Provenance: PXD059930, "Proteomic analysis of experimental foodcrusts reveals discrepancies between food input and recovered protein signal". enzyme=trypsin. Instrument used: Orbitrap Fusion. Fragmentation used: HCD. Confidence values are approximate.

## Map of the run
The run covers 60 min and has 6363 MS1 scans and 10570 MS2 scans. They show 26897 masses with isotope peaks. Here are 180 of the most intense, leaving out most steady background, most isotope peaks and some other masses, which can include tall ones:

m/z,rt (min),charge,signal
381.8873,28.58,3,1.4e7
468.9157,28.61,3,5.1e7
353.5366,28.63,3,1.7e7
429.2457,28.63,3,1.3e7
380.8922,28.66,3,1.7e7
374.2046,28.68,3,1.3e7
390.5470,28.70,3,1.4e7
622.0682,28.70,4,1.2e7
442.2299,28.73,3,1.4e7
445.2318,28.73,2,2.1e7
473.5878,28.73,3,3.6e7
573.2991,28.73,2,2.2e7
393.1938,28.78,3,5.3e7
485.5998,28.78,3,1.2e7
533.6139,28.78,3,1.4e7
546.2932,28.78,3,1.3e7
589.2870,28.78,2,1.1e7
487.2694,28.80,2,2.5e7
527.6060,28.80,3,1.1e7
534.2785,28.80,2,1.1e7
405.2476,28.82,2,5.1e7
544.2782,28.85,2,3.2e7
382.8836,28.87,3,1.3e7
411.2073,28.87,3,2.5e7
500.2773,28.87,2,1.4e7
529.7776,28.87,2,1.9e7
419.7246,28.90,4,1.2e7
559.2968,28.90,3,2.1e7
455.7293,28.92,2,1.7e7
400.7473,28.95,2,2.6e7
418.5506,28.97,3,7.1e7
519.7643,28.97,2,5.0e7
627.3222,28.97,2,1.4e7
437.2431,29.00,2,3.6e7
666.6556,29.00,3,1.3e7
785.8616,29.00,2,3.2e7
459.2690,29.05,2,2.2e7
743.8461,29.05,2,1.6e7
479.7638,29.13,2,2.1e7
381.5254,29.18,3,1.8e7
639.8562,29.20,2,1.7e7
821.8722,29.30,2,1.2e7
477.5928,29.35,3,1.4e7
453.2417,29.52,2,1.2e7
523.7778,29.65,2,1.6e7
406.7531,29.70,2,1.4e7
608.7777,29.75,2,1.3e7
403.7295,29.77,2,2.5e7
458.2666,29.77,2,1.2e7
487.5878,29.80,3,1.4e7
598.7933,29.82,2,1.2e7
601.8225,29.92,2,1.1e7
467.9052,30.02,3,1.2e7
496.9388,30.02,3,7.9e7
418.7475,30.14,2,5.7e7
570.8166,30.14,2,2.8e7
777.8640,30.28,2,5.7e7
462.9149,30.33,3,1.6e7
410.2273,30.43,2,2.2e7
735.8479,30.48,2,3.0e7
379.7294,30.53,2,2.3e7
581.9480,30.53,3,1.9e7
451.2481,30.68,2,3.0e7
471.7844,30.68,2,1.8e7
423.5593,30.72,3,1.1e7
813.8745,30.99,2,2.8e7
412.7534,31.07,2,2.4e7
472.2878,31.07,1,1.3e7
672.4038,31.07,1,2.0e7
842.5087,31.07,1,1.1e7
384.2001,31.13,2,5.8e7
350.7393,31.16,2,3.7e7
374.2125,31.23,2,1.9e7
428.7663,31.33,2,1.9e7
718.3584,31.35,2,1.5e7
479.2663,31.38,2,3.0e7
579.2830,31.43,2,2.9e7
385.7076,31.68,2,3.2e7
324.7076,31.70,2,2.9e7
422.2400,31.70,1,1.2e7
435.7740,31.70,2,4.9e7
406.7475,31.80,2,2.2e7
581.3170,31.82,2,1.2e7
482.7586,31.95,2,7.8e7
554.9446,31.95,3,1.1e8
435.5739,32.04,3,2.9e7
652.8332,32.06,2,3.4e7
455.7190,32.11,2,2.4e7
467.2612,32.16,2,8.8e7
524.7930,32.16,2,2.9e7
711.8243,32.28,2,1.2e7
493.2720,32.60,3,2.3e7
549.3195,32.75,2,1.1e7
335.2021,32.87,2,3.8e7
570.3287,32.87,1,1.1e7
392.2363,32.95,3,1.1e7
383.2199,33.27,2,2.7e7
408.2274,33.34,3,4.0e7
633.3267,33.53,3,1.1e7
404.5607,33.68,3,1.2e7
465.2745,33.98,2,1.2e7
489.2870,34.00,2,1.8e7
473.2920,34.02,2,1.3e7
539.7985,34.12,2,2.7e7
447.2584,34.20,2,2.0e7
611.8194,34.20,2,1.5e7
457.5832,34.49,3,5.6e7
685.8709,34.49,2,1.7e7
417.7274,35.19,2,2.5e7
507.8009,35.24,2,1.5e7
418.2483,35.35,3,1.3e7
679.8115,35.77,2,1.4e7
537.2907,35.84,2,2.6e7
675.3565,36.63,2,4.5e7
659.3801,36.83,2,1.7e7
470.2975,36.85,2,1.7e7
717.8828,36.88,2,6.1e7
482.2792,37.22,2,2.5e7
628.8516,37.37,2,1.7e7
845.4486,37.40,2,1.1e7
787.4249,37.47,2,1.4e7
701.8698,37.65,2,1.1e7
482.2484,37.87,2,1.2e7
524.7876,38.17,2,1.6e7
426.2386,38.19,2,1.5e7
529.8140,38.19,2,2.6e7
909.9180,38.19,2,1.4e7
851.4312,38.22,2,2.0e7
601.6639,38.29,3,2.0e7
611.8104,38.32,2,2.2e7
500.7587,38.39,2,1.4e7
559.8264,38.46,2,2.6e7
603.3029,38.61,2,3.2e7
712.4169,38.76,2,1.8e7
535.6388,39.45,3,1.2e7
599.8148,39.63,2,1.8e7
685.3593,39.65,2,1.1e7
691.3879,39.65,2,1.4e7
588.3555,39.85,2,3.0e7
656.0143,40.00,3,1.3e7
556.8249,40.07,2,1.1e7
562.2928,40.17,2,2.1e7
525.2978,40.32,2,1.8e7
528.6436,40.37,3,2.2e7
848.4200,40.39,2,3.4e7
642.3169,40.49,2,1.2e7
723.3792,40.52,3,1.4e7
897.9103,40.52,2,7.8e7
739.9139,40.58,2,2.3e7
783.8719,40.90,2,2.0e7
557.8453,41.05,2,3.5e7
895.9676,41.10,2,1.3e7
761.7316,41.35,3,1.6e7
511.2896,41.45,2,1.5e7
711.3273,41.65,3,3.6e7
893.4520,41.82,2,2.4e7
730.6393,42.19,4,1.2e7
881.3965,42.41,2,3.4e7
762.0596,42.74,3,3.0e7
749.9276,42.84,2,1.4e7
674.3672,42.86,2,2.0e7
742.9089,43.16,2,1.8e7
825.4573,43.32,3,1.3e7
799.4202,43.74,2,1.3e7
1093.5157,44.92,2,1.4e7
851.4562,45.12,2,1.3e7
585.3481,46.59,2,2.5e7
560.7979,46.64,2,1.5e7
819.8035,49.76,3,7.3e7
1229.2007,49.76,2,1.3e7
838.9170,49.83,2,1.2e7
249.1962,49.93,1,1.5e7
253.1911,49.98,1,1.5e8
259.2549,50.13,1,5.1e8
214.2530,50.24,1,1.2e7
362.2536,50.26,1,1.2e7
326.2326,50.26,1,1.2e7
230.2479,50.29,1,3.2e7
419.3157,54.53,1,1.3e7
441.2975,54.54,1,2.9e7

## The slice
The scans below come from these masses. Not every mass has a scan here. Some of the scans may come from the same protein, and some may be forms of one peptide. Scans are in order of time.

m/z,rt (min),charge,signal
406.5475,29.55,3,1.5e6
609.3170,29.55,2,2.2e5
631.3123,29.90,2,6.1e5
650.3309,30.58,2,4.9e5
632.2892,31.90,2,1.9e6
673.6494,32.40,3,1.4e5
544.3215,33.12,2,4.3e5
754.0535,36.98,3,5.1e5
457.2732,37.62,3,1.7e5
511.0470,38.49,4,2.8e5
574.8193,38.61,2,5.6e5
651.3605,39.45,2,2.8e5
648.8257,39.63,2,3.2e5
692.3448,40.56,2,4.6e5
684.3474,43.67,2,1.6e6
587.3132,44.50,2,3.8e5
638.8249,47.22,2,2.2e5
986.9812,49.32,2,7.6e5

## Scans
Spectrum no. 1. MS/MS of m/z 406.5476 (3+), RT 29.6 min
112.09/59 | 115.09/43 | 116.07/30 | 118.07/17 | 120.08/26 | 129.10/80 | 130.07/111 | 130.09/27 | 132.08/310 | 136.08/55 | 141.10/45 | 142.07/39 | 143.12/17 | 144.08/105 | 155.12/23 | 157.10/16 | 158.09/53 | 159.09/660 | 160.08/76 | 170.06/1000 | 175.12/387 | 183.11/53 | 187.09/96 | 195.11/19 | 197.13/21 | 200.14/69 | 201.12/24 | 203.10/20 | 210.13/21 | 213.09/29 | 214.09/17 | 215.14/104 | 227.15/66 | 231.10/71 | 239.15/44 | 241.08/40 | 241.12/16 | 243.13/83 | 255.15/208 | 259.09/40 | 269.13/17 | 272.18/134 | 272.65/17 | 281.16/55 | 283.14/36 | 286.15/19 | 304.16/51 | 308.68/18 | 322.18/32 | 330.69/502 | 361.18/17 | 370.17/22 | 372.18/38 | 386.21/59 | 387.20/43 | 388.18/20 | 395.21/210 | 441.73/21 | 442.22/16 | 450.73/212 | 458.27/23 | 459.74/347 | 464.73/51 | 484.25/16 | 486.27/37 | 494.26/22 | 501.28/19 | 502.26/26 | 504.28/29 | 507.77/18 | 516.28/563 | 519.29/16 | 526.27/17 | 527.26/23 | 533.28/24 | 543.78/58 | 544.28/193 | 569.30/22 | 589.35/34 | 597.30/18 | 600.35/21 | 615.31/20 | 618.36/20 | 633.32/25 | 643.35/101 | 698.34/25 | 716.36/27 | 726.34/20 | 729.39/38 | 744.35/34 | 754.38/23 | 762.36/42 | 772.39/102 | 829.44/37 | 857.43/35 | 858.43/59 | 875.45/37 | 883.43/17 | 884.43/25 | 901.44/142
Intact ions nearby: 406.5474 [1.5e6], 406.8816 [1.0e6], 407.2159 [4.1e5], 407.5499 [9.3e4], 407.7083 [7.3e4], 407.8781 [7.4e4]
Explained peaks: y1 (175.12), y2 (304.16), y4^2 (281.16), y5^2 (330.69), y6^2 (395.21), y7^2 (459.74), y8^2 (516.28), y1-17 (158.09), y2-18 (286.15), y3-18 (387.20), y3-17 (388.18), y4-17 (544.28), y4-17^2 (272.65), y5-17 (643.35), y5-17^2 (322.18), y6-17 (772.39), y6-18^2 (386.21), y7-17 (901.44), y7-18^2 (450.73), y8-17^2 (507.77), a2 (272.18), internal TE-28 (203.10), internal TE-18 (213.09), internal IE-28 (215.14), internal TE (231.10), internal EE-18 (241.08), internal IE (243.13), internal EE (259.09), internal IEE (372.18), internal EVRT (486.27), immonium R-17 (112.09), immonium W (159.09)
Potential peptides:
* WIEEVRTER	99%

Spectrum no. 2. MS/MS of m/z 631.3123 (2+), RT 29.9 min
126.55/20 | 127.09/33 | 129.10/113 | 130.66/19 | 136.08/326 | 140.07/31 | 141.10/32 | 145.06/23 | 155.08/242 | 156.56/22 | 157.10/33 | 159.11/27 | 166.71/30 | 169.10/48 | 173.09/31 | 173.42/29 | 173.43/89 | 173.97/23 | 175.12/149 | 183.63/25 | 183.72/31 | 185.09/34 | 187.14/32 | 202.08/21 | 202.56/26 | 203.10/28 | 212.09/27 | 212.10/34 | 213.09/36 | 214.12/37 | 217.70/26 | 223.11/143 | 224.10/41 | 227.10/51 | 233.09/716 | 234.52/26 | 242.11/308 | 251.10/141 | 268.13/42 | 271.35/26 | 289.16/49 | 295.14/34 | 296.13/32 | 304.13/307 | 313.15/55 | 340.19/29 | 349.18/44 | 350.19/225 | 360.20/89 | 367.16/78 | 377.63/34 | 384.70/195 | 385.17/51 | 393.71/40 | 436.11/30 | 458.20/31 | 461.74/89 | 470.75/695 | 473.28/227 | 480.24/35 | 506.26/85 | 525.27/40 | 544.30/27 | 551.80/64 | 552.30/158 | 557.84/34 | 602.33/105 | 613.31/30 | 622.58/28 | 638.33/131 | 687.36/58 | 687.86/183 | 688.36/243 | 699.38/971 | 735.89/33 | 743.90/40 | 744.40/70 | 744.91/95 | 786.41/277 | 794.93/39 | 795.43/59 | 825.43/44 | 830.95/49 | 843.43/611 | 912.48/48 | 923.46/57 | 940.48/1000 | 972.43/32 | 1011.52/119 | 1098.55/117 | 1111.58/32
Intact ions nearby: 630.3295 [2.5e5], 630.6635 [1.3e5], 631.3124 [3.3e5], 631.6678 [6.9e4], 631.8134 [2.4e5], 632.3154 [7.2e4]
Explained peaks: y1 (175.12), y2 (289.16), y3 (360.20), y4 (473.28), y5 (602.33), y6 (699.38), y6^2 (350.19), y7 (786.41), y7^2 (393.71), y8 (843.43), y9 (940.48), y9^2 (470.75), y10 (1011.52), y10^2 (506.26), y11 (1098.55), b2 (251.10), y7-18^2 (384.70), y9-17 (923.46), y9-18^2 (461.74), b2-18 (233.09), b3-18 (304.13), b5-18 (458.20), a2 (223.11), internal PG-28 (127.09), internal AP-28 (141.10), internal GS (145.06), internal PG (155.08), internal SP-28 (157.10), internal AP (169.10), internal SP (185.09), internal PGS-18 (224.10), internal PE (227.10), internal PGS (242.11), internal SAPG (313.15), internal PEL (340.19), internal PELAN (525.27), immonium Y (136.08)
Potential peptides:
* YSAPGSPELANR	99%

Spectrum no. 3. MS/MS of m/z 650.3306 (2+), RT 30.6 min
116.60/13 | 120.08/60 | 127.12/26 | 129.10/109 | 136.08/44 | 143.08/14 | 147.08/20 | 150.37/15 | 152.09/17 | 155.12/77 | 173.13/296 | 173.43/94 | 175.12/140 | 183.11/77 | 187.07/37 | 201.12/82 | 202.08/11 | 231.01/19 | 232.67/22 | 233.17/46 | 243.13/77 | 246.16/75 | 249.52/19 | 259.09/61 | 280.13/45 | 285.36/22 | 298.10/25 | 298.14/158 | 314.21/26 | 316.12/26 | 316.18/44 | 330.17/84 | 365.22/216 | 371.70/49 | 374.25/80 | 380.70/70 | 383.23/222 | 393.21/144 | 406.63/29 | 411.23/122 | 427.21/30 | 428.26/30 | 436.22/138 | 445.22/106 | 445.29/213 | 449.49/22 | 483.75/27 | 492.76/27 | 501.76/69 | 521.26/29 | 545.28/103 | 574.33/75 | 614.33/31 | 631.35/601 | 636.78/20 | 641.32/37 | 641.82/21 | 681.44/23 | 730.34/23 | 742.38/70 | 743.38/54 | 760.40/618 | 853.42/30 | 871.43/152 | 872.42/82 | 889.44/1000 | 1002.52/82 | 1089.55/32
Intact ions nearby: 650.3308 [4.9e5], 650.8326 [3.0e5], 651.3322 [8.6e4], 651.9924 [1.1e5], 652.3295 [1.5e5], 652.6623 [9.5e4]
Explained peaks: y1 (175.12), y2 (246.16), y3 (374.25), y4 (445.29), y5 (574.33), y6 (631.35), y6^2 (316.18), y7 (760.40), y7^2 (380.70), y8 (889.44), y8^2 (445.22), y9 (1002.52), y9^2 (501.76), y10 (1089.55), y10^2 (545.28), b3 (298.14), b4 (411.23), y4-17 (428.26), y6-17 (614.33), y7-18 (742.38), y7-17 (743.38), y7-18^2 (371.70), y8-18 (871.43), y8-17 (872.42), y8-18^2 (436.22), y9-18^2 (492.76), b3-18 (280.13), b4-18 (393.21), a2 (183.11), a4 (383.23), parent-18^2 (641.32), parent-17^2 (641.82), internal SI-28 (173.13), internal EG (187.07), internal SI (201.12), internal IE (243.13), internal EE (259.09), internal EEG-18 (298.10), internal EEG (316.12), internal SIE (330.17)
Potential peptides:
* [Gln->pyro-Glu]-QVSIEEGEAKAR	99%

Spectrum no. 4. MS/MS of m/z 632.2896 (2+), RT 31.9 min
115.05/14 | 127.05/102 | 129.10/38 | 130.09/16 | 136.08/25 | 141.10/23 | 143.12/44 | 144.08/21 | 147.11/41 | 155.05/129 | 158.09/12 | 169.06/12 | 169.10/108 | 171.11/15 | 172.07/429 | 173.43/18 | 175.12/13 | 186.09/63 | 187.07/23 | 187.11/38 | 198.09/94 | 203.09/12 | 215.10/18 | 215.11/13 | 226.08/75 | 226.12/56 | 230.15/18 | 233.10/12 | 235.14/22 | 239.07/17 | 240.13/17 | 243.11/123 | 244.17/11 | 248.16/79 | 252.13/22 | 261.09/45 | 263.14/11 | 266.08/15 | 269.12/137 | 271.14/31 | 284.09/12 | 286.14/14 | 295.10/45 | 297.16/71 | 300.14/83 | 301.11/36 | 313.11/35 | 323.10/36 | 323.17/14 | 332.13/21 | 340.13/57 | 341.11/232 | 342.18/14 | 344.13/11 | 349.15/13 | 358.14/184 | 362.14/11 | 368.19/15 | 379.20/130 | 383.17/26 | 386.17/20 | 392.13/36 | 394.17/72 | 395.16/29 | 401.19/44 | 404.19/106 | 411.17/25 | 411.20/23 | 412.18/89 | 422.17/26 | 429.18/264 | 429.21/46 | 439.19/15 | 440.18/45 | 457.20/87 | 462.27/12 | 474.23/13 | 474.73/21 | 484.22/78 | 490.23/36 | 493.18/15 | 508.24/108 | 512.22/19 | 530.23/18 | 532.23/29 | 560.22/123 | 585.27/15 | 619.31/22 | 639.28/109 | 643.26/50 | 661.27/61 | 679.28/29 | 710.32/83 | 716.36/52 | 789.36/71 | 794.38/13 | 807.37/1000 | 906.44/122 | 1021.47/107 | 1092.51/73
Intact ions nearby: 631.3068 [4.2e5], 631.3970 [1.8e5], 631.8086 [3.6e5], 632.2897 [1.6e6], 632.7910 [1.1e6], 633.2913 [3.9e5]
Explained peaks: no ion series assigned
Potential peptides: unknown

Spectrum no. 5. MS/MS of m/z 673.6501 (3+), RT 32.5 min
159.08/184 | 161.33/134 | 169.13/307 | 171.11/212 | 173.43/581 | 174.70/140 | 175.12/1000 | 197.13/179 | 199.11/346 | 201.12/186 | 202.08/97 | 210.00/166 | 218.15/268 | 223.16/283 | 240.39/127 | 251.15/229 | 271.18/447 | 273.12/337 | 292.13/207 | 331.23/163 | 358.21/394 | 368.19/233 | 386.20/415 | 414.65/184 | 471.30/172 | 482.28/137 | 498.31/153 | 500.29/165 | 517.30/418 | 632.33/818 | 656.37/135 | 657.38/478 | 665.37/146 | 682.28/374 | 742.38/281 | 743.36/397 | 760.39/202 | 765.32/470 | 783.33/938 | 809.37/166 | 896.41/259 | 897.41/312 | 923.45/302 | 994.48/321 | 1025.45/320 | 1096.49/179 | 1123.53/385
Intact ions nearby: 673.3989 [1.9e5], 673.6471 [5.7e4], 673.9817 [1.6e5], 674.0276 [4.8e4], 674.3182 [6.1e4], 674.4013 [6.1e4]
Explained peaks: y2 (218.15), y3 (331.23), y5 (517.30), y6 (632.33), y7 (760.39), y8 (923.45), y9 (994.48), y10 (1123.53), b2 (251.15), b7 (682.28), b8 (783.33), b9 (896.41), b10 (1025.45), b11 (1096.49), y2-17 (201.12), y7-18 (742.38), y7-17 (743.36), b8-18 (765.32), a2 (223.16), internal IG (171.11), internal YQ (292.13)
Potential peptides:
* HIGGSDDTLEAYQN[Deamidated]GELAK	99%

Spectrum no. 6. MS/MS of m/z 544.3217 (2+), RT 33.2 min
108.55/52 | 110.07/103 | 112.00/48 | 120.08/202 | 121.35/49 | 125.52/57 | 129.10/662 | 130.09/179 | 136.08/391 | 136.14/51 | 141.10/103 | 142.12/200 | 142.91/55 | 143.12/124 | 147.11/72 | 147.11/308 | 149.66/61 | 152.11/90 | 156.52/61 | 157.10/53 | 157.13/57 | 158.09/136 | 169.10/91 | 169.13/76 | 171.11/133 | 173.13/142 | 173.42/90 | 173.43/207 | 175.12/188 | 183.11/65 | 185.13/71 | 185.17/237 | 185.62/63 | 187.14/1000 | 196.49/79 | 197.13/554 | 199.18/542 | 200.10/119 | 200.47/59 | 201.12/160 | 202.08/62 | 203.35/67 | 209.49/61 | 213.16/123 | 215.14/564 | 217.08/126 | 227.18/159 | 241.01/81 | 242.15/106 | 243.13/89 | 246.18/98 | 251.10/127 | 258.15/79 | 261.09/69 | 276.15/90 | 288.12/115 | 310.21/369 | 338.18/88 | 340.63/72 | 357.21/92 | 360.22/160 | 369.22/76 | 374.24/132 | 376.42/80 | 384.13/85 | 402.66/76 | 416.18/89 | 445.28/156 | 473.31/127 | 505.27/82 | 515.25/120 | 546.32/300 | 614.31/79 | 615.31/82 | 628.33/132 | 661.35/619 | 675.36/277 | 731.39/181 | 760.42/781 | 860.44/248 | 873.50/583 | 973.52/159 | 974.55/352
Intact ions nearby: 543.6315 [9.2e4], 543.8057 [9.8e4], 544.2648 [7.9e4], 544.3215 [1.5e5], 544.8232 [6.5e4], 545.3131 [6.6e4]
Explained peaks: y1 (147.11), y2 (246.18), y3 (374.24), y4 (445.28), y5 (546.32), y6 (661.35), y7 (760.42), y8 (873.50), y9 (974.55), b2 (215.14), y1-18 (129.10), y1-17 (130.09), y3-17 (357.21), b2-18 (197.13), b3-18 (310.21), a2 (187.14), internal LV-28 (185.17), internal AQ (200.10), internal LV (213.16), internal DT (217.08), internal DTA (288.12), internal DTAQ (416.18)
Potential peptides:
* ITLVDTAQVK	99%

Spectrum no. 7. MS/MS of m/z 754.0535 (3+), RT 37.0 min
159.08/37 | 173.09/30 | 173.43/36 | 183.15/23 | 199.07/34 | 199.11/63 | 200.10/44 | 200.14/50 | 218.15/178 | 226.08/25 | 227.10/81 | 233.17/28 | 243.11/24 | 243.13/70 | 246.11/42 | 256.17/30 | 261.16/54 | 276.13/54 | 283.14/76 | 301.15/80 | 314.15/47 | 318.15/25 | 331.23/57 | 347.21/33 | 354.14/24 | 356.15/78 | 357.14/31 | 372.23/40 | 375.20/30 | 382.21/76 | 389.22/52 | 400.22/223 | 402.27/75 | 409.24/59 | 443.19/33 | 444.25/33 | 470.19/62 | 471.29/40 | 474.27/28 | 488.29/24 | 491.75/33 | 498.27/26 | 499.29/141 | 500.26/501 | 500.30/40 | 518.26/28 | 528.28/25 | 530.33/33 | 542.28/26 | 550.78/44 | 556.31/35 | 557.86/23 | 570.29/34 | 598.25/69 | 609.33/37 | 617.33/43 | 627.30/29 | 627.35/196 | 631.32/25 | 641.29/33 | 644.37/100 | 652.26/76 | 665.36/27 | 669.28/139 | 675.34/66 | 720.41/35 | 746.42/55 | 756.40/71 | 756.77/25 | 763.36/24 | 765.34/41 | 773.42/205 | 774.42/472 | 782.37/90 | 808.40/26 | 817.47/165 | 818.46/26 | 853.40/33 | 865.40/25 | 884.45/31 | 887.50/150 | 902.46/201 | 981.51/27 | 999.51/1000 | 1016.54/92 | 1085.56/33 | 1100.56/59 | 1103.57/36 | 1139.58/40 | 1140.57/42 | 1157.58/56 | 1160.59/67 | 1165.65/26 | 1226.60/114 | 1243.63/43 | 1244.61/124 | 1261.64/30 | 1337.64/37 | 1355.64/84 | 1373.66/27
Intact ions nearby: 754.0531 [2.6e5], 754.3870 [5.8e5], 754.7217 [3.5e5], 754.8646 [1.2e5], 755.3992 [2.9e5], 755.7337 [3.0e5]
Explained peaks: no ion series assigned
Potential peptides: unassigned

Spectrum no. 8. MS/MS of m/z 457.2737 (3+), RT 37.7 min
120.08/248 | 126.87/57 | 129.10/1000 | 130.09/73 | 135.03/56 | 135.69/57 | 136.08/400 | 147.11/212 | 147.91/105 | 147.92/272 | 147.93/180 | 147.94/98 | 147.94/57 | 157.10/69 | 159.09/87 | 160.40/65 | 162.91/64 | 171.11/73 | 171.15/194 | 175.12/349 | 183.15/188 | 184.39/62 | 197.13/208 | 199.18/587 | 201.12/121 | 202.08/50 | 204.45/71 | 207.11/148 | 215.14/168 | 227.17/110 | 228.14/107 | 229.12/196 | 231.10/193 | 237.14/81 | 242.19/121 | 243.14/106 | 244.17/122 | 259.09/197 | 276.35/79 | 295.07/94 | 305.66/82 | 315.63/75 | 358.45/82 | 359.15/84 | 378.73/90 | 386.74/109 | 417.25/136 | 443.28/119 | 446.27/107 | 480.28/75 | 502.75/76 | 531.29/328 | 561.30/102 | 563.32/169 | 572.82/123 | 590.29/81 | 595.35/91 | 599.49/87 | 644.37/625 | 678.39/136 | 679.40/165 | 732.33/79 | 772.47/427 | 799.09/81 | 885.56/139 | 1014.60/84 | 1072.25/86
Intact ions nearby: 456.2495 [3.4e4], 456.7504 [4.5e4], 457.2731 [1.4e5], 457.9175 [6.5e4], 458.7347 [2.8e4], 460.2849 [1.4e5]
Explained peaks: y1 (175.12), y3 (417.25), y4 (531.29), y5 (644.37), y6 (772.47), y6^2 (386.74), y7 (885.56), y7^2 (443.28), y8 (1014.60), b2 (227.17), y9-18^2 (563.32), a2 (199.18)
Potential peptides:
* LIEELKLNLER	99%

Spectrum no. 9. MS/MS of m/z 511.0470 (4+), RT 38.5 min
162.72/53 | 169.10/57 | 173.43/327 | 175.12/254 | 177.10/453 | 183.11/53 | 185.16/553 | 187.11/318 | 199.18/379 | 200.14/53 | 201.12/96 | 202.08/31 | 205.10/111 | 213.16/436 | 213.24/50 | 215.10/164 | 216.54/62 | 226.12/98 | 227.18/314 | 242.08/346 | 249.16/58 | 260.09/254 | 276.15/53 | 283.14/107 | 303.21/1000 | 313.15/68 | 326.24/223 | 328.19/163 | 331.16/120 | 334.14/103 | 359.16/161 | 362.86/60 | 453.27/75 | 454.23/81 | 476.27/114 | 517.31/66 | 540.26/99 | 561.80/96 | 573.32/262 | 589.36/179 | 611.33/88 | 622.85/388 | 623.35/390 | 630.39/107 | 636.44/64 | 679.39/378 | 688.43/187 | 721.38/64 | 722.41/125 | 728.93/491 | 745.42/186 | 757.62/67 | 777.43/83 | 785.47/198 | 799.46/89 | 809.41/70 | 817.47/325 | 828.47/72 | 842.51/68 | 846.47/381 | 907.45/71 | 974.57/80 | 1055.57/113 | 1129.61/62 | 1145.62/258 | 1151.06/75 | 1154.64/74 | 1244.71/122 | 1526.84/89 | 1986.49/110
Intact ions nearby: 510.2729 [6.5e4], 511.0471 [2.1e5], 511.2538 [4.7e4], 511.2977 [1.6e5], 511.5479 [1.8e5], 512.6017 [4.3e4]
Explained peaks: y1 (175.12), y2 (303.21), y4 (517.31), y5 (630.39), y6 (745.42), y7 (846.47), y8 (974.57), y10 (1145.62), y10^2 (573.32), y11 (1244.71), y11^2 (622.85), y12^2 (679.39), y12^3 (453.27), y13^2 (728.93), y14^2 (785.47), b3 (260.09), b4 (359.16), y7-18 (828.47), b3-18 (242.08), b5-18 (454.23), b12-18^2 (589.36), a4 (331.16), internal VI-28 (185.16), internal DV-28 (187.11), internal II-28 (199.18), internal VI (213.16), internal DV (215.10), internal II (227.18), internal VII (326.24), internal DVI (328.19), y11^2+i (623.35)
Potential peptides:
* GSDVIIVLVGNKTDLVDKR	99%

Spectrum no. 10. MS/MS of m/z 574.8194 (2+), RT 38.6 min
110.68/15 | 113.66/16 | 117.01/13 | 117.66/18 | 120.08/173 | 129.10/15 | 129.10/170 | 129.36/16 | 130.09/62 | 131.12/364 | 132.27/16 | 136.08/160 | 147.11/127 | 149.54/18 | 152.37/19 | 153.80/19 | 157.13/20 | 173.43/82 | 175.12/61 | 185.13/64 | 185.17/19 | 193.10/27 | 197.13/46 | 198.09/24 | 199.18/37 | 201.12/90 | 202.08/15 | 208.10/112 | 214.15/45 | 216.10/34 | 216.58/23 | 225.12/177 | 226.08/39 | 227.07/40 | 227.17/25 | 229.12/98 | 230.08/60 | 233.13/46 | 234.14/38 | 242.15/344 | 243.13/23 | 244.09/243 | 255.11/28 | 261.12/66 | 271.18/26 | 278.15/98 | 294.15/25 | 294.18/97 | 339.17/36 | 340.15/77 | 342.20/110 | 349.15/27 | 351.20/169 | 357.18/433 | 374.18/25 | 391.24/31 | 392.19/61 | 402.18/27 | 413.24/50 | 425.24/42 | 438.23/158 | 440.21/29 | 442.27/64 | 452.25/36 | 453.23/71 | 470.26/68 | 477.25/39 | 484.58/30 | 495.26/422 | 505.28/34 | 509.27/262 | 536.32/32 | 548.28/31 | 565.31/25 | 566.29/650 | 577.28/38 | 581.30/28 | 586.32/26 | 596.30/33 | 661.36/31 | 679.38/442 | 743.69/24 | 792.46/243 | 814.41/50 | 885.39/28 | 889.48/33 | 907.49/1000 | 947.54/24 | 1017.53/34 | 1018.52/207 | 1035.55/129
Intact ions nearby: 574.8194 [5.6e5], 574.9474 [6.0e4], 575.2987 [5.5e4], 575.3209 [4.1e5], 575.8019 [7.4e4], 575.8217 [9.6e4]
Explained peaks: y1 (147.11), y2 (294.18), y3 (351.20), y4 (438.23), y5 (495.26), y6 (566.29), y7 (679.38), y8 (792.46), y9 (907.49), y10 (1035.55), b2 (242.15), b3 (357.18), b4 (470.26), y1-18 (129.10), y1-17 (130.09), y5-18 (477.25), y6-18 (548.28), y7-18 (661.36), y9-18 (889.48), y10-18 (1017.53), y10-17 (1018.52), y10-18^2 (509.27), b2-17 (225.12), b3-18 (339.17), b3-17 (340.15), b4-18 (452.25), b4-17 (453.23), a2 (214.15), a4 (442.27), internal LA-28 (157.13), internal LA (185.13), internal AGS-18 (198.09), internal LL-28 (199.18), internal DL-28 (201.12), internal AGS (216.10), internal LL (227.17), internal DL (229.12), internal QD (244.09), internal DLL (342.20), internal GSGF (349.15), internal DLLA (413.24), immonium F (120.08)
Potential peptides:
* IQDLLAGSGFK	99%

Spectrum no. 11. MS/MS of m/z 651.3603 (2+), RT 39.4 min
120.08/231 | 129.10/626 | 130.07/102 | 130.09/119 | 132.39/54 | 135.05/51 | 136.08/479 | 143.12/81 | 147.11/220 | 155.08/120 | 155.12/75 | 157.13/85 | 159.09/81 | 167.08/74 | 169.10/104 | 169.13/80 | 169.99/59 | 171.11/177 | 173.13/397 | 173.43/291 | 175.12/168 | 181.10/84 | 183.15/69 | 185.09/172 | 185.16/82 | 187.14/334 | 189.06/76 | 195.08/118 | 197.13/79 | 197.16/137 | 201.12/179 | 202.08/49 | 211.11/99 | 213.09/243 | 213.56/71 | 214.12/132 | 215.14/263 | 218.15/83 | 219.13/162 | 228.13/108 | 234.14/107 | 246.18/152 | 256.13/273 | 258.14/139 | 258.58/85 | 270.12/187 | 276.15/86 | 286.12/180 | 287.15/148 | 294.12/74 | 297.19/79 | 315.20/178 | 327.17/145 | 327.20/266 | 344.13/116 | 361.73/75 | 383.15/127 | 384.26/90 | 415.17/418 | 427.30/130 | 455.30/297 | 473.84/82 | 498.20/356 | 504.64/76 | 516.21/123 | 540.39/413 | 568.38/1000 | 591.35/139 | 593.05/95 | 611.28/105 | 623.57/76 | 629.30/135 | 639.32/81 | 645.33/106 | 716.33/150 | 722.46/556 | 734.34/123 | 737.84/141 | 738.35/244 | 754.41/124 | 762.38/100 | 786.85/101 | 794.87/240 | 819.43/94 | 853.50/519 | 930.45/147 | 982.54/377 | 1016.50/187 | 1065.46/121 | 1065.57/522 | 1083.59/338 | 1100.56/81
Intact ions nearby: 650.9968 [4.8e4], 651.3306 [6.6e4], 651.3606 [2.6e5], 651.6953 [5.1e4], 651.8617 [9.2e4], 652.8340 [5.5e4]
Explained peaks: y2 (219.13), y7 (734.34), b4 (384.26), b5 (455.30), b6 (568.38), b8 (722.46), b8^2 (361.73), b9 (853.50), b10 (982.54), b11 (1083.59), y2-18 (201.12), y7-18 (716.33), b11-18 (1065.57), a5 (427.30), a6 (540.39), internal AAA (214.12), internal PGM (286.12), internal IAAA (327.20), internal PGME (415.17), internal PGMET (516.21), internal PGMETL (629.30)
Potential peptides:
* KIAAALPGMETLS	99%

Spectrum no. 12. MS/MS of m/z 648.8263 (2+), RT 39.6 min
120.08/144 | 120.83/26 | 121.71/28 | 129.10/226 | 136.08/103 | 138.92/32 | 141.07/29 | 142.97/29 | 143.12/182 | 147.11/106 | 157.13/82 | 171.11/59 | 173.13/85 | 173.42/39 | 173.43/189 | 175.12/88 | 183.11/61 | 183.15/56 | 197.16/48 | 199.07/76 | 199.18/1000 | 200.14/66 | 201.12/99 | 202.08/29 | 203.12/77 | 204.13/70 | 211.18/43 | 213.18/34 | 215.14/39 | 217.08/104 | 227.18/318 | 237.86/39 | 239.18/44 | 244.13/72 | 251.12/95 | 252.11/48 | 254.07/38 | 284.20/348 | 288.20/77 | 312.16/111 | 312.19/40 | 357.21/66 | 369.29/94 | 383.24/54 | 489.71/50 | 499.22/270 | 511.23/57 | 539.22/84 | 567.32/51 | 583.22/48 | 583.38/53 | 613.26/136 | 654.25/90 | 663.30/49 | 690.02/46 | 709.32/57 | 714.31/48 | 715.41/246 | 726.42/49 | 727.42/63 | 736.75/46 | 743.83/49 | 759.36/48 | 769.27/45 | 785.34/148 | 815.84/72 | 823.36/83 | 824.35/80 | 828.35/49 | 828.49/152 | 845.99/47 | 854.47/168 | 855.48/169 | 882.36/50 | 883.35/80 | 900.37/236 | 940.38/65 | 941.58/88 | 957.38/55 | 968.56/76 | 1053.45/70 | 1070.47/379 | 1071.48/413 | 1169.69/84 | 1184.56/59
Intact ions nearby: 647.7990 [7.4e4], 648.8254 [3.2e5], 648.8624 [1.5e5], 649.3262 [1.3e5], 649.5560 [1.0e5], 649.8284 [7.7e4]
Explained peaks: y4 (499.22), y5 (613.26), y6 (714.31), y7 (785.34), y8 (900.37), y10 (1070.47), b2 (227.18), b3 (284.20), y8-18 (882.36), y8-17 (883.35), y10-17 (1053.45), a2 (199.18), y10+i (1071.48)
Potential peptides:
* LLGIDATNHDDL	95%

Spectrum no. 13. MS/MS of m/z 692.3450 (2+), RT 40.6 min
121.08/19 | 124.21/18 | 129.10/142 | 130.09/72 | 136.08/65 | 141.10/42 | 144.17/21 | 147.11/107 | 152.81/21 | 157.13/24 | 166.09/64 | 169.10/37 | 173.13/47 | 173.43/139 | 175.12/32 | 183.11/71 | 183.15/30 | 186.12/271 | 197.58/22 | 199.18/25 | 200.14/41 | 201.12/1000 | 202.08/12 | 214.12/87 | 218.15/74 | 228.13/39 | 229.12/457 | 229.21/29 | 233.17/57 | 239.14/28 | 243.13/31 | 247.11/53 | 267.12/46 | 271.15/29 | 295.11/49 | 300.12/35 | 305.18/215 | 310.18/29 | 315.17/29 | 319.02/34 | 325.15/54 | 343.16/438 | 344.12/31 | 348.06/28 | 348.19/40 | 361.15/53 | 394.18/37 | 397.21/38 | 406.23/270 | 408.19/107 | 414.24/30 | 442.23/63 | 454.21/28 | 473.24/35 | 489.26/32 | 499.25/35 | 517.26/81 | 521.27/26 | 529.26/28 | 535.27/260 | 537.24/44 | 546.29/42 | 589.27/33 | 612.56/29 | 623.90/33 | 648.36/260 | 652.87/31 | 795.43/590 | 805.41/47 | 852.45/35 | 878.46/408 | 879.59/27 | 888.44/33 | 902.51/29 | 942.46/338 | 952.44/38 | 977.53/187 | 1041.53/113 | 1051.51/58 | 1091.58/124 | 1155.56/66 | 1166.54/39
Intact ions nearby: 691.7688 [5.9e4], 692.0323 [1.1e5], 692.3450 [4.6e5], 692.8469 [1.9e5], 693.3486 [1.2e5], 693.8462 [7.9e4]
Explained peaks: y1 (147.11), y2 (218.15), y3 (305.18), y4 (406.23), y5 (535.27), y6 (648.36), y7 (795.43), y8 (942.46), y9 (1041.53), y9^2 (521.27), y10 (1155.56), b2 (229.12), b3 (343.16), b4 (442.23), b5 (589.27), b10 (1166.54), y1-18 (129.10), y1-17 (130.09), y2-18 (200.14), y5-18 (517.26), y8-64 (878.46), y9-64 (977.53), y10-64 (1091.58), b3-18 (325.15), a2 (201.12), a3 (315.17), a4 (414.24), internal NV-28 (186.12), internal NV (214.12), internal LN (228.13), internal IE (243.13), internal VM[Oxidation] (247.11), internal M[Oxidation]F-28 (267.12), internal M[Oxidation]F (295.11), internal NVM[Oxidation] (361.15), internal VM[Oxidation]F (394.18), internal M[Oxidation]FI (408.19), internal M[Oxidation]FIE (537.24)
Potential peptides:
* DLNVM[Oxidation]FIETSAK	99%

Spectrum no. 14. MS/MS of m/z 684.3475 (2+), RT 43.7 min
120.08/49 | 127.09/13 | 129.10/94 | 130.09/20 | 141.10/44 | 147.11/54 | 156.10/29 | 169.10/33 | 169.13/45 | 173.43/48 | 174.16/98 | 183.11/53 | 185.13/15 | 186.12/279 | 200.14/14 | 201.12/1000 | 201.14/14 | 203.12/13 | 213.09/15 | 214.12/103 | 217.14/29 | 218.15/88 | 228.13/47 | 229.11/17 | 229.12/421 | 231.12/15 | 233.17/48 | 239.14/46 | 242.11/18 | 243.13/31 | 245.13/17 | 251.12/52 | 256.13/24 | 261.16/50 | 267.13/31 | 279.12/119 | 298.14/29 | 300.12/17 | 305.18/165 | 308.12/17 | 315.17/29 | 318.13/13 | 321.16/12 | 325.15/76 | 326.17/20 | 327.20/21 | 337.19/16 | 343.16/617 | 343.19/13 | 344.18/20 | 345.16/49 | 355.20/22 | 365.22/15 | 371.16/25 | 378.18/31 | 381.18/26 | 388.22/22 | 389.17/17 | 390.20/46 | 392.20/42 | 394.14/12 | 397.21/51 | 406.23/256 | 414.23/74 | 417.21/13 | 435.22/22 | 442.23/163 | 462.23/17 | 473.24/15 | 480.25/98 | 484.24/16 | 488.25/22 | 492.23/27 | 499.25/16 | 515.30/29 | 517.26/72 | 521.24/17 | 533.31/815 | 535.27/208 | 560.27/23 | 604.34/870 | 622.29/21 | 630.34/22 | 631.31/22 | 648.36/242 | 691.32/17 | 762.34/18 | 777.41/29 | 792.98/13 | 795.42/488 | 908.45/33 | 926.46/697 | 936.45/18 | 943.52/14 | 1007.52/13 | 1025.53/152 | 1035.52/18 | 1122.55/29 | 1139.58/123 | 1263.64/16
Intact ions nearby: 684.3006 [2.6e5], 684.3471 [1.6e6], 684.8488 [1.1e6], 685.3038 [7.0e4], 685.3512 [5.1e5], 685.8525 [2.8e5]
Against scan 13, this peptide measures about 16.00 Da lighter. Recurring here: that scan's b4, y1, y2, y3, y4, y5, y6 and y7. Moved by the same mass: that scan's y8 to 926.46, y9 to 1025.53, y10 to 1139.58.
Explained peaks: y1 (147.11), y2 (218.15), y3 (305.18), y4 (406.23), y5 (535.27), y6 (648.36), y7 (795.42), y8 (926.46), y9 (1025.53), y10 (1139.58), b2 (229.12), b3 (343.16), b4 (442.23), y1-18 (129.10), y1-17 (130.09), y2-18 (200.14), y4-18 (388.22), y5-18 (517.26), y6-18 (630.34), y7-18 (777.41), y8-18 (908.45), y9-18 (1007.52), y10-17 (1122.55), b3-18 (325.15), a2 (201.12), a3 (315.17), a4 (414.23), internal NV-28 (186.12), internal VM-28 (203.12), internal NV (214.12), internal LN (228.13), internal VM (231.12), internal FI-28 (233.17), internal IE (243.13), internal MF-28 (251.12), internal FI (261.16), internal MF (279.12), internal ETS-18 (300.12), internal ETS (318.13), internal IET-18 (326.17), internal LNV (327.20), internal IET (344.18), internal NVM (345.16), internal VMF (378.18), internal ETSA (389.17), internal FIE (390.20), internal MFI (392.20), internal NVMF (492.23), internal MFIE (521.24), immonium F (120.08)
Potential peptides:
* DLNVMFIETSAK	99%

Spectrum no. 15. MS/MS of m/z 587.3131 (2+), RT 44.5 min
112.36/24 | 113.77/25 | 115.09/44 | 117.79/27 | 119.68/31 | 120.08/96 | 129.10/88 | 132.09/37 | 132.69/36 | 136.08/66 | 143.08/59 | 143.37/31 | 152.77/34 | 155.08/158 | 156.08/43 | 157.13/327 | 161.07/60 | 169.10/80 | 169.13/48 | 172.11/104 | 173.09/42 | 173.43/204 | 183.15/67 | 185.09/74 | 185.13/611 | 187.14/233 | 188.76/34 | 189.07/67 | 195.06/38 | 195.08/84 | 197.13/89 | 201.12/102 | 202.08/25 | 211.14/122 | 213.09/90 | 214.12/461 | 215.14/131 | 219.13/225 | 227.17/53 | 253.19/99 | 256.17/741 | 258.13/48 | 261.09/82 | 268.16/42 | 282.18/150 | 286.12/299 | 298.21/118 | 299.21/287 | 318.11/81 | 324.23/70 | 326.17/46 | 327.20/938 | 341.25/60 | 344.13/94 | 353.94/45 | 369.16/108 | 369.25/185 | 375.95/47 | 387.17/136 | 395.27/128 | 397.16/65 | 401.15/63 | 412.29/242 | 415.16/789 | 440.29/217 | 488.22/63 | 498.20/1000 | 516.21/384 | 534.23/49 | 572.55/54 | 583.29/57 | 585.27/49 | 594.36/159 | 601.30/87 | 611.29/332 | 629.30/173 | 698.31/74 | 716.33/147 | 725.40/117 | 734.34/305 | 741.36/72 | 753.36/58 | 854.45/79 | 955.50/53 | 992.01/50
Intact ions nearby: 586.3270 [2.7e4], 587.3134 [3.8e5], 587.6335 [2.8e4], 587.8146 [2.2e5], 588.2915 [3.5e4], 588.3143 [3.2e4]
Relative to scan 11, this peptide measures about 128.09 Da lighter. Shared peaks include that scan's y2 and y7. Moved by the same mass: scan 11's b4 to 256.17 (b3 here), b5 to 327.20 (b4 here), b6 to 440.29 (b5 here), b8 to 594.36 (b7 here), b9 to 725.40 (b8 here).
Explained peaks: y2 (219.13), y7 (734.34), b2 (185.13), b3 (256.17), b4 (327.20), b5 (440.29), b7 (594.36), b8 (725.40), b9 (854.45), b10 (955.50), y2-18 (201.12), y7-18 (716.33), a2 (157.13), a4 (299.21), a5 (412.29), internal AAA (214.12), internal LPG (268.16), internal ALP (282.18), internal PGM (286.12), internal GME (318.11), internal PGME (415.16), internal PGMET (516.21), internal PGMETL (629.30)
Potential peptides:
* IAAALPGMETLS	99%

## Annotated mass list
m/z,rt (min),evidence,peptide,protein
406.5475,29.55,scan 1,WIEEVRTER,Uncharacterized protein (A0A0J8CI10)
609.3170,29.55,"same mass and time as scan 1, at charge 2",WIEEVRTER,Uncharacterized protein (A0A0J8CI10)
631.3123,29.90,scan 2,YSAPGSPELANR,DODA
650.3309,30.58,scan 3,[Gln->pyro-Glu]-QVSIEEGEAKAR,Uncharacterized protein (A0A0J8CI10)
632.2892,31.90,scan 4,unknown,-
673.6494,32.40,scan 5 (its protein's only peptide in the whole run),HIGGSDDTLEAYQN[Deamidated]GELAK,Glutaredoxin domain-containing protein (A0A0J8B4D7) (rests on one peptide)
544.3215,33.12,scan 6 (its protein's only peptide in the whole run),ITLVDTAQVK,Germin-like protein (A0A0J8DZA4) (rests on one peptide)
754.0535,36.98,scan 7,unknown,-
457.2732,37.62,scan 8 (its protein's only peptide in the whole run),LIEELKLNLER,Uncharacterized protein (A0A0J8CHP4) (rests on one peptide)
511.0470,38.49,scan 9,GSDVIIVLVGNKTDLVDKR,Uncharacterized protein (A0A0J8CI10)
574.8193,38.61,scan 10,IQDLLAGSGFK,DODA
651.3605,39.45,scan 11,KIAAALPGMETLS,Uncharacterized protein (A0A0J8CI10)
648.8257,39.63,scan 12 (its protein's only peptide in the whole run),LLGIDATNHDDL,Glutaredoxin domain-containing protein (A0A0J8B4D7) (rests on one peptide)
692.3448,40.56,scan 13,DLNVM[Oxidation]FIETSAK,Uncharacterized protein (A0A0J8CI10)
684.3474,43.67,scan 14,DLNVMFIETSAK,Uncharacterized protein (A0A0J8CI10)
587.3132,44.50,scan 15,IAAALPGMETLS,Uncharacterized protein (A0A0J8CI10)
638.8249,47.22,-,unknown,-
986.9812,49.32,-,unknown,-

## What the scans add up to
- Scans 1, 3, 9, 11, 13, 14 and 15: 6 peptides of Uncharacterized protein (BVRB_5g105780, A0A0J8CI10). These scans cover residues 103-154 and 165-177 of its 207 residues.
- Scans 2 and 10: 2 peptides of 4,5-DOPA dioxygenase extradiol (DODA, Q70FG7). These scans cover residues 85-107 of its 268 residues.
- Scans 5 and 12: 2 peptides of Glutaredoxin domain-containing protein (BVRB_002630, A0A0J8B4D7). These scans cover residues 105-135 of its 135 residues.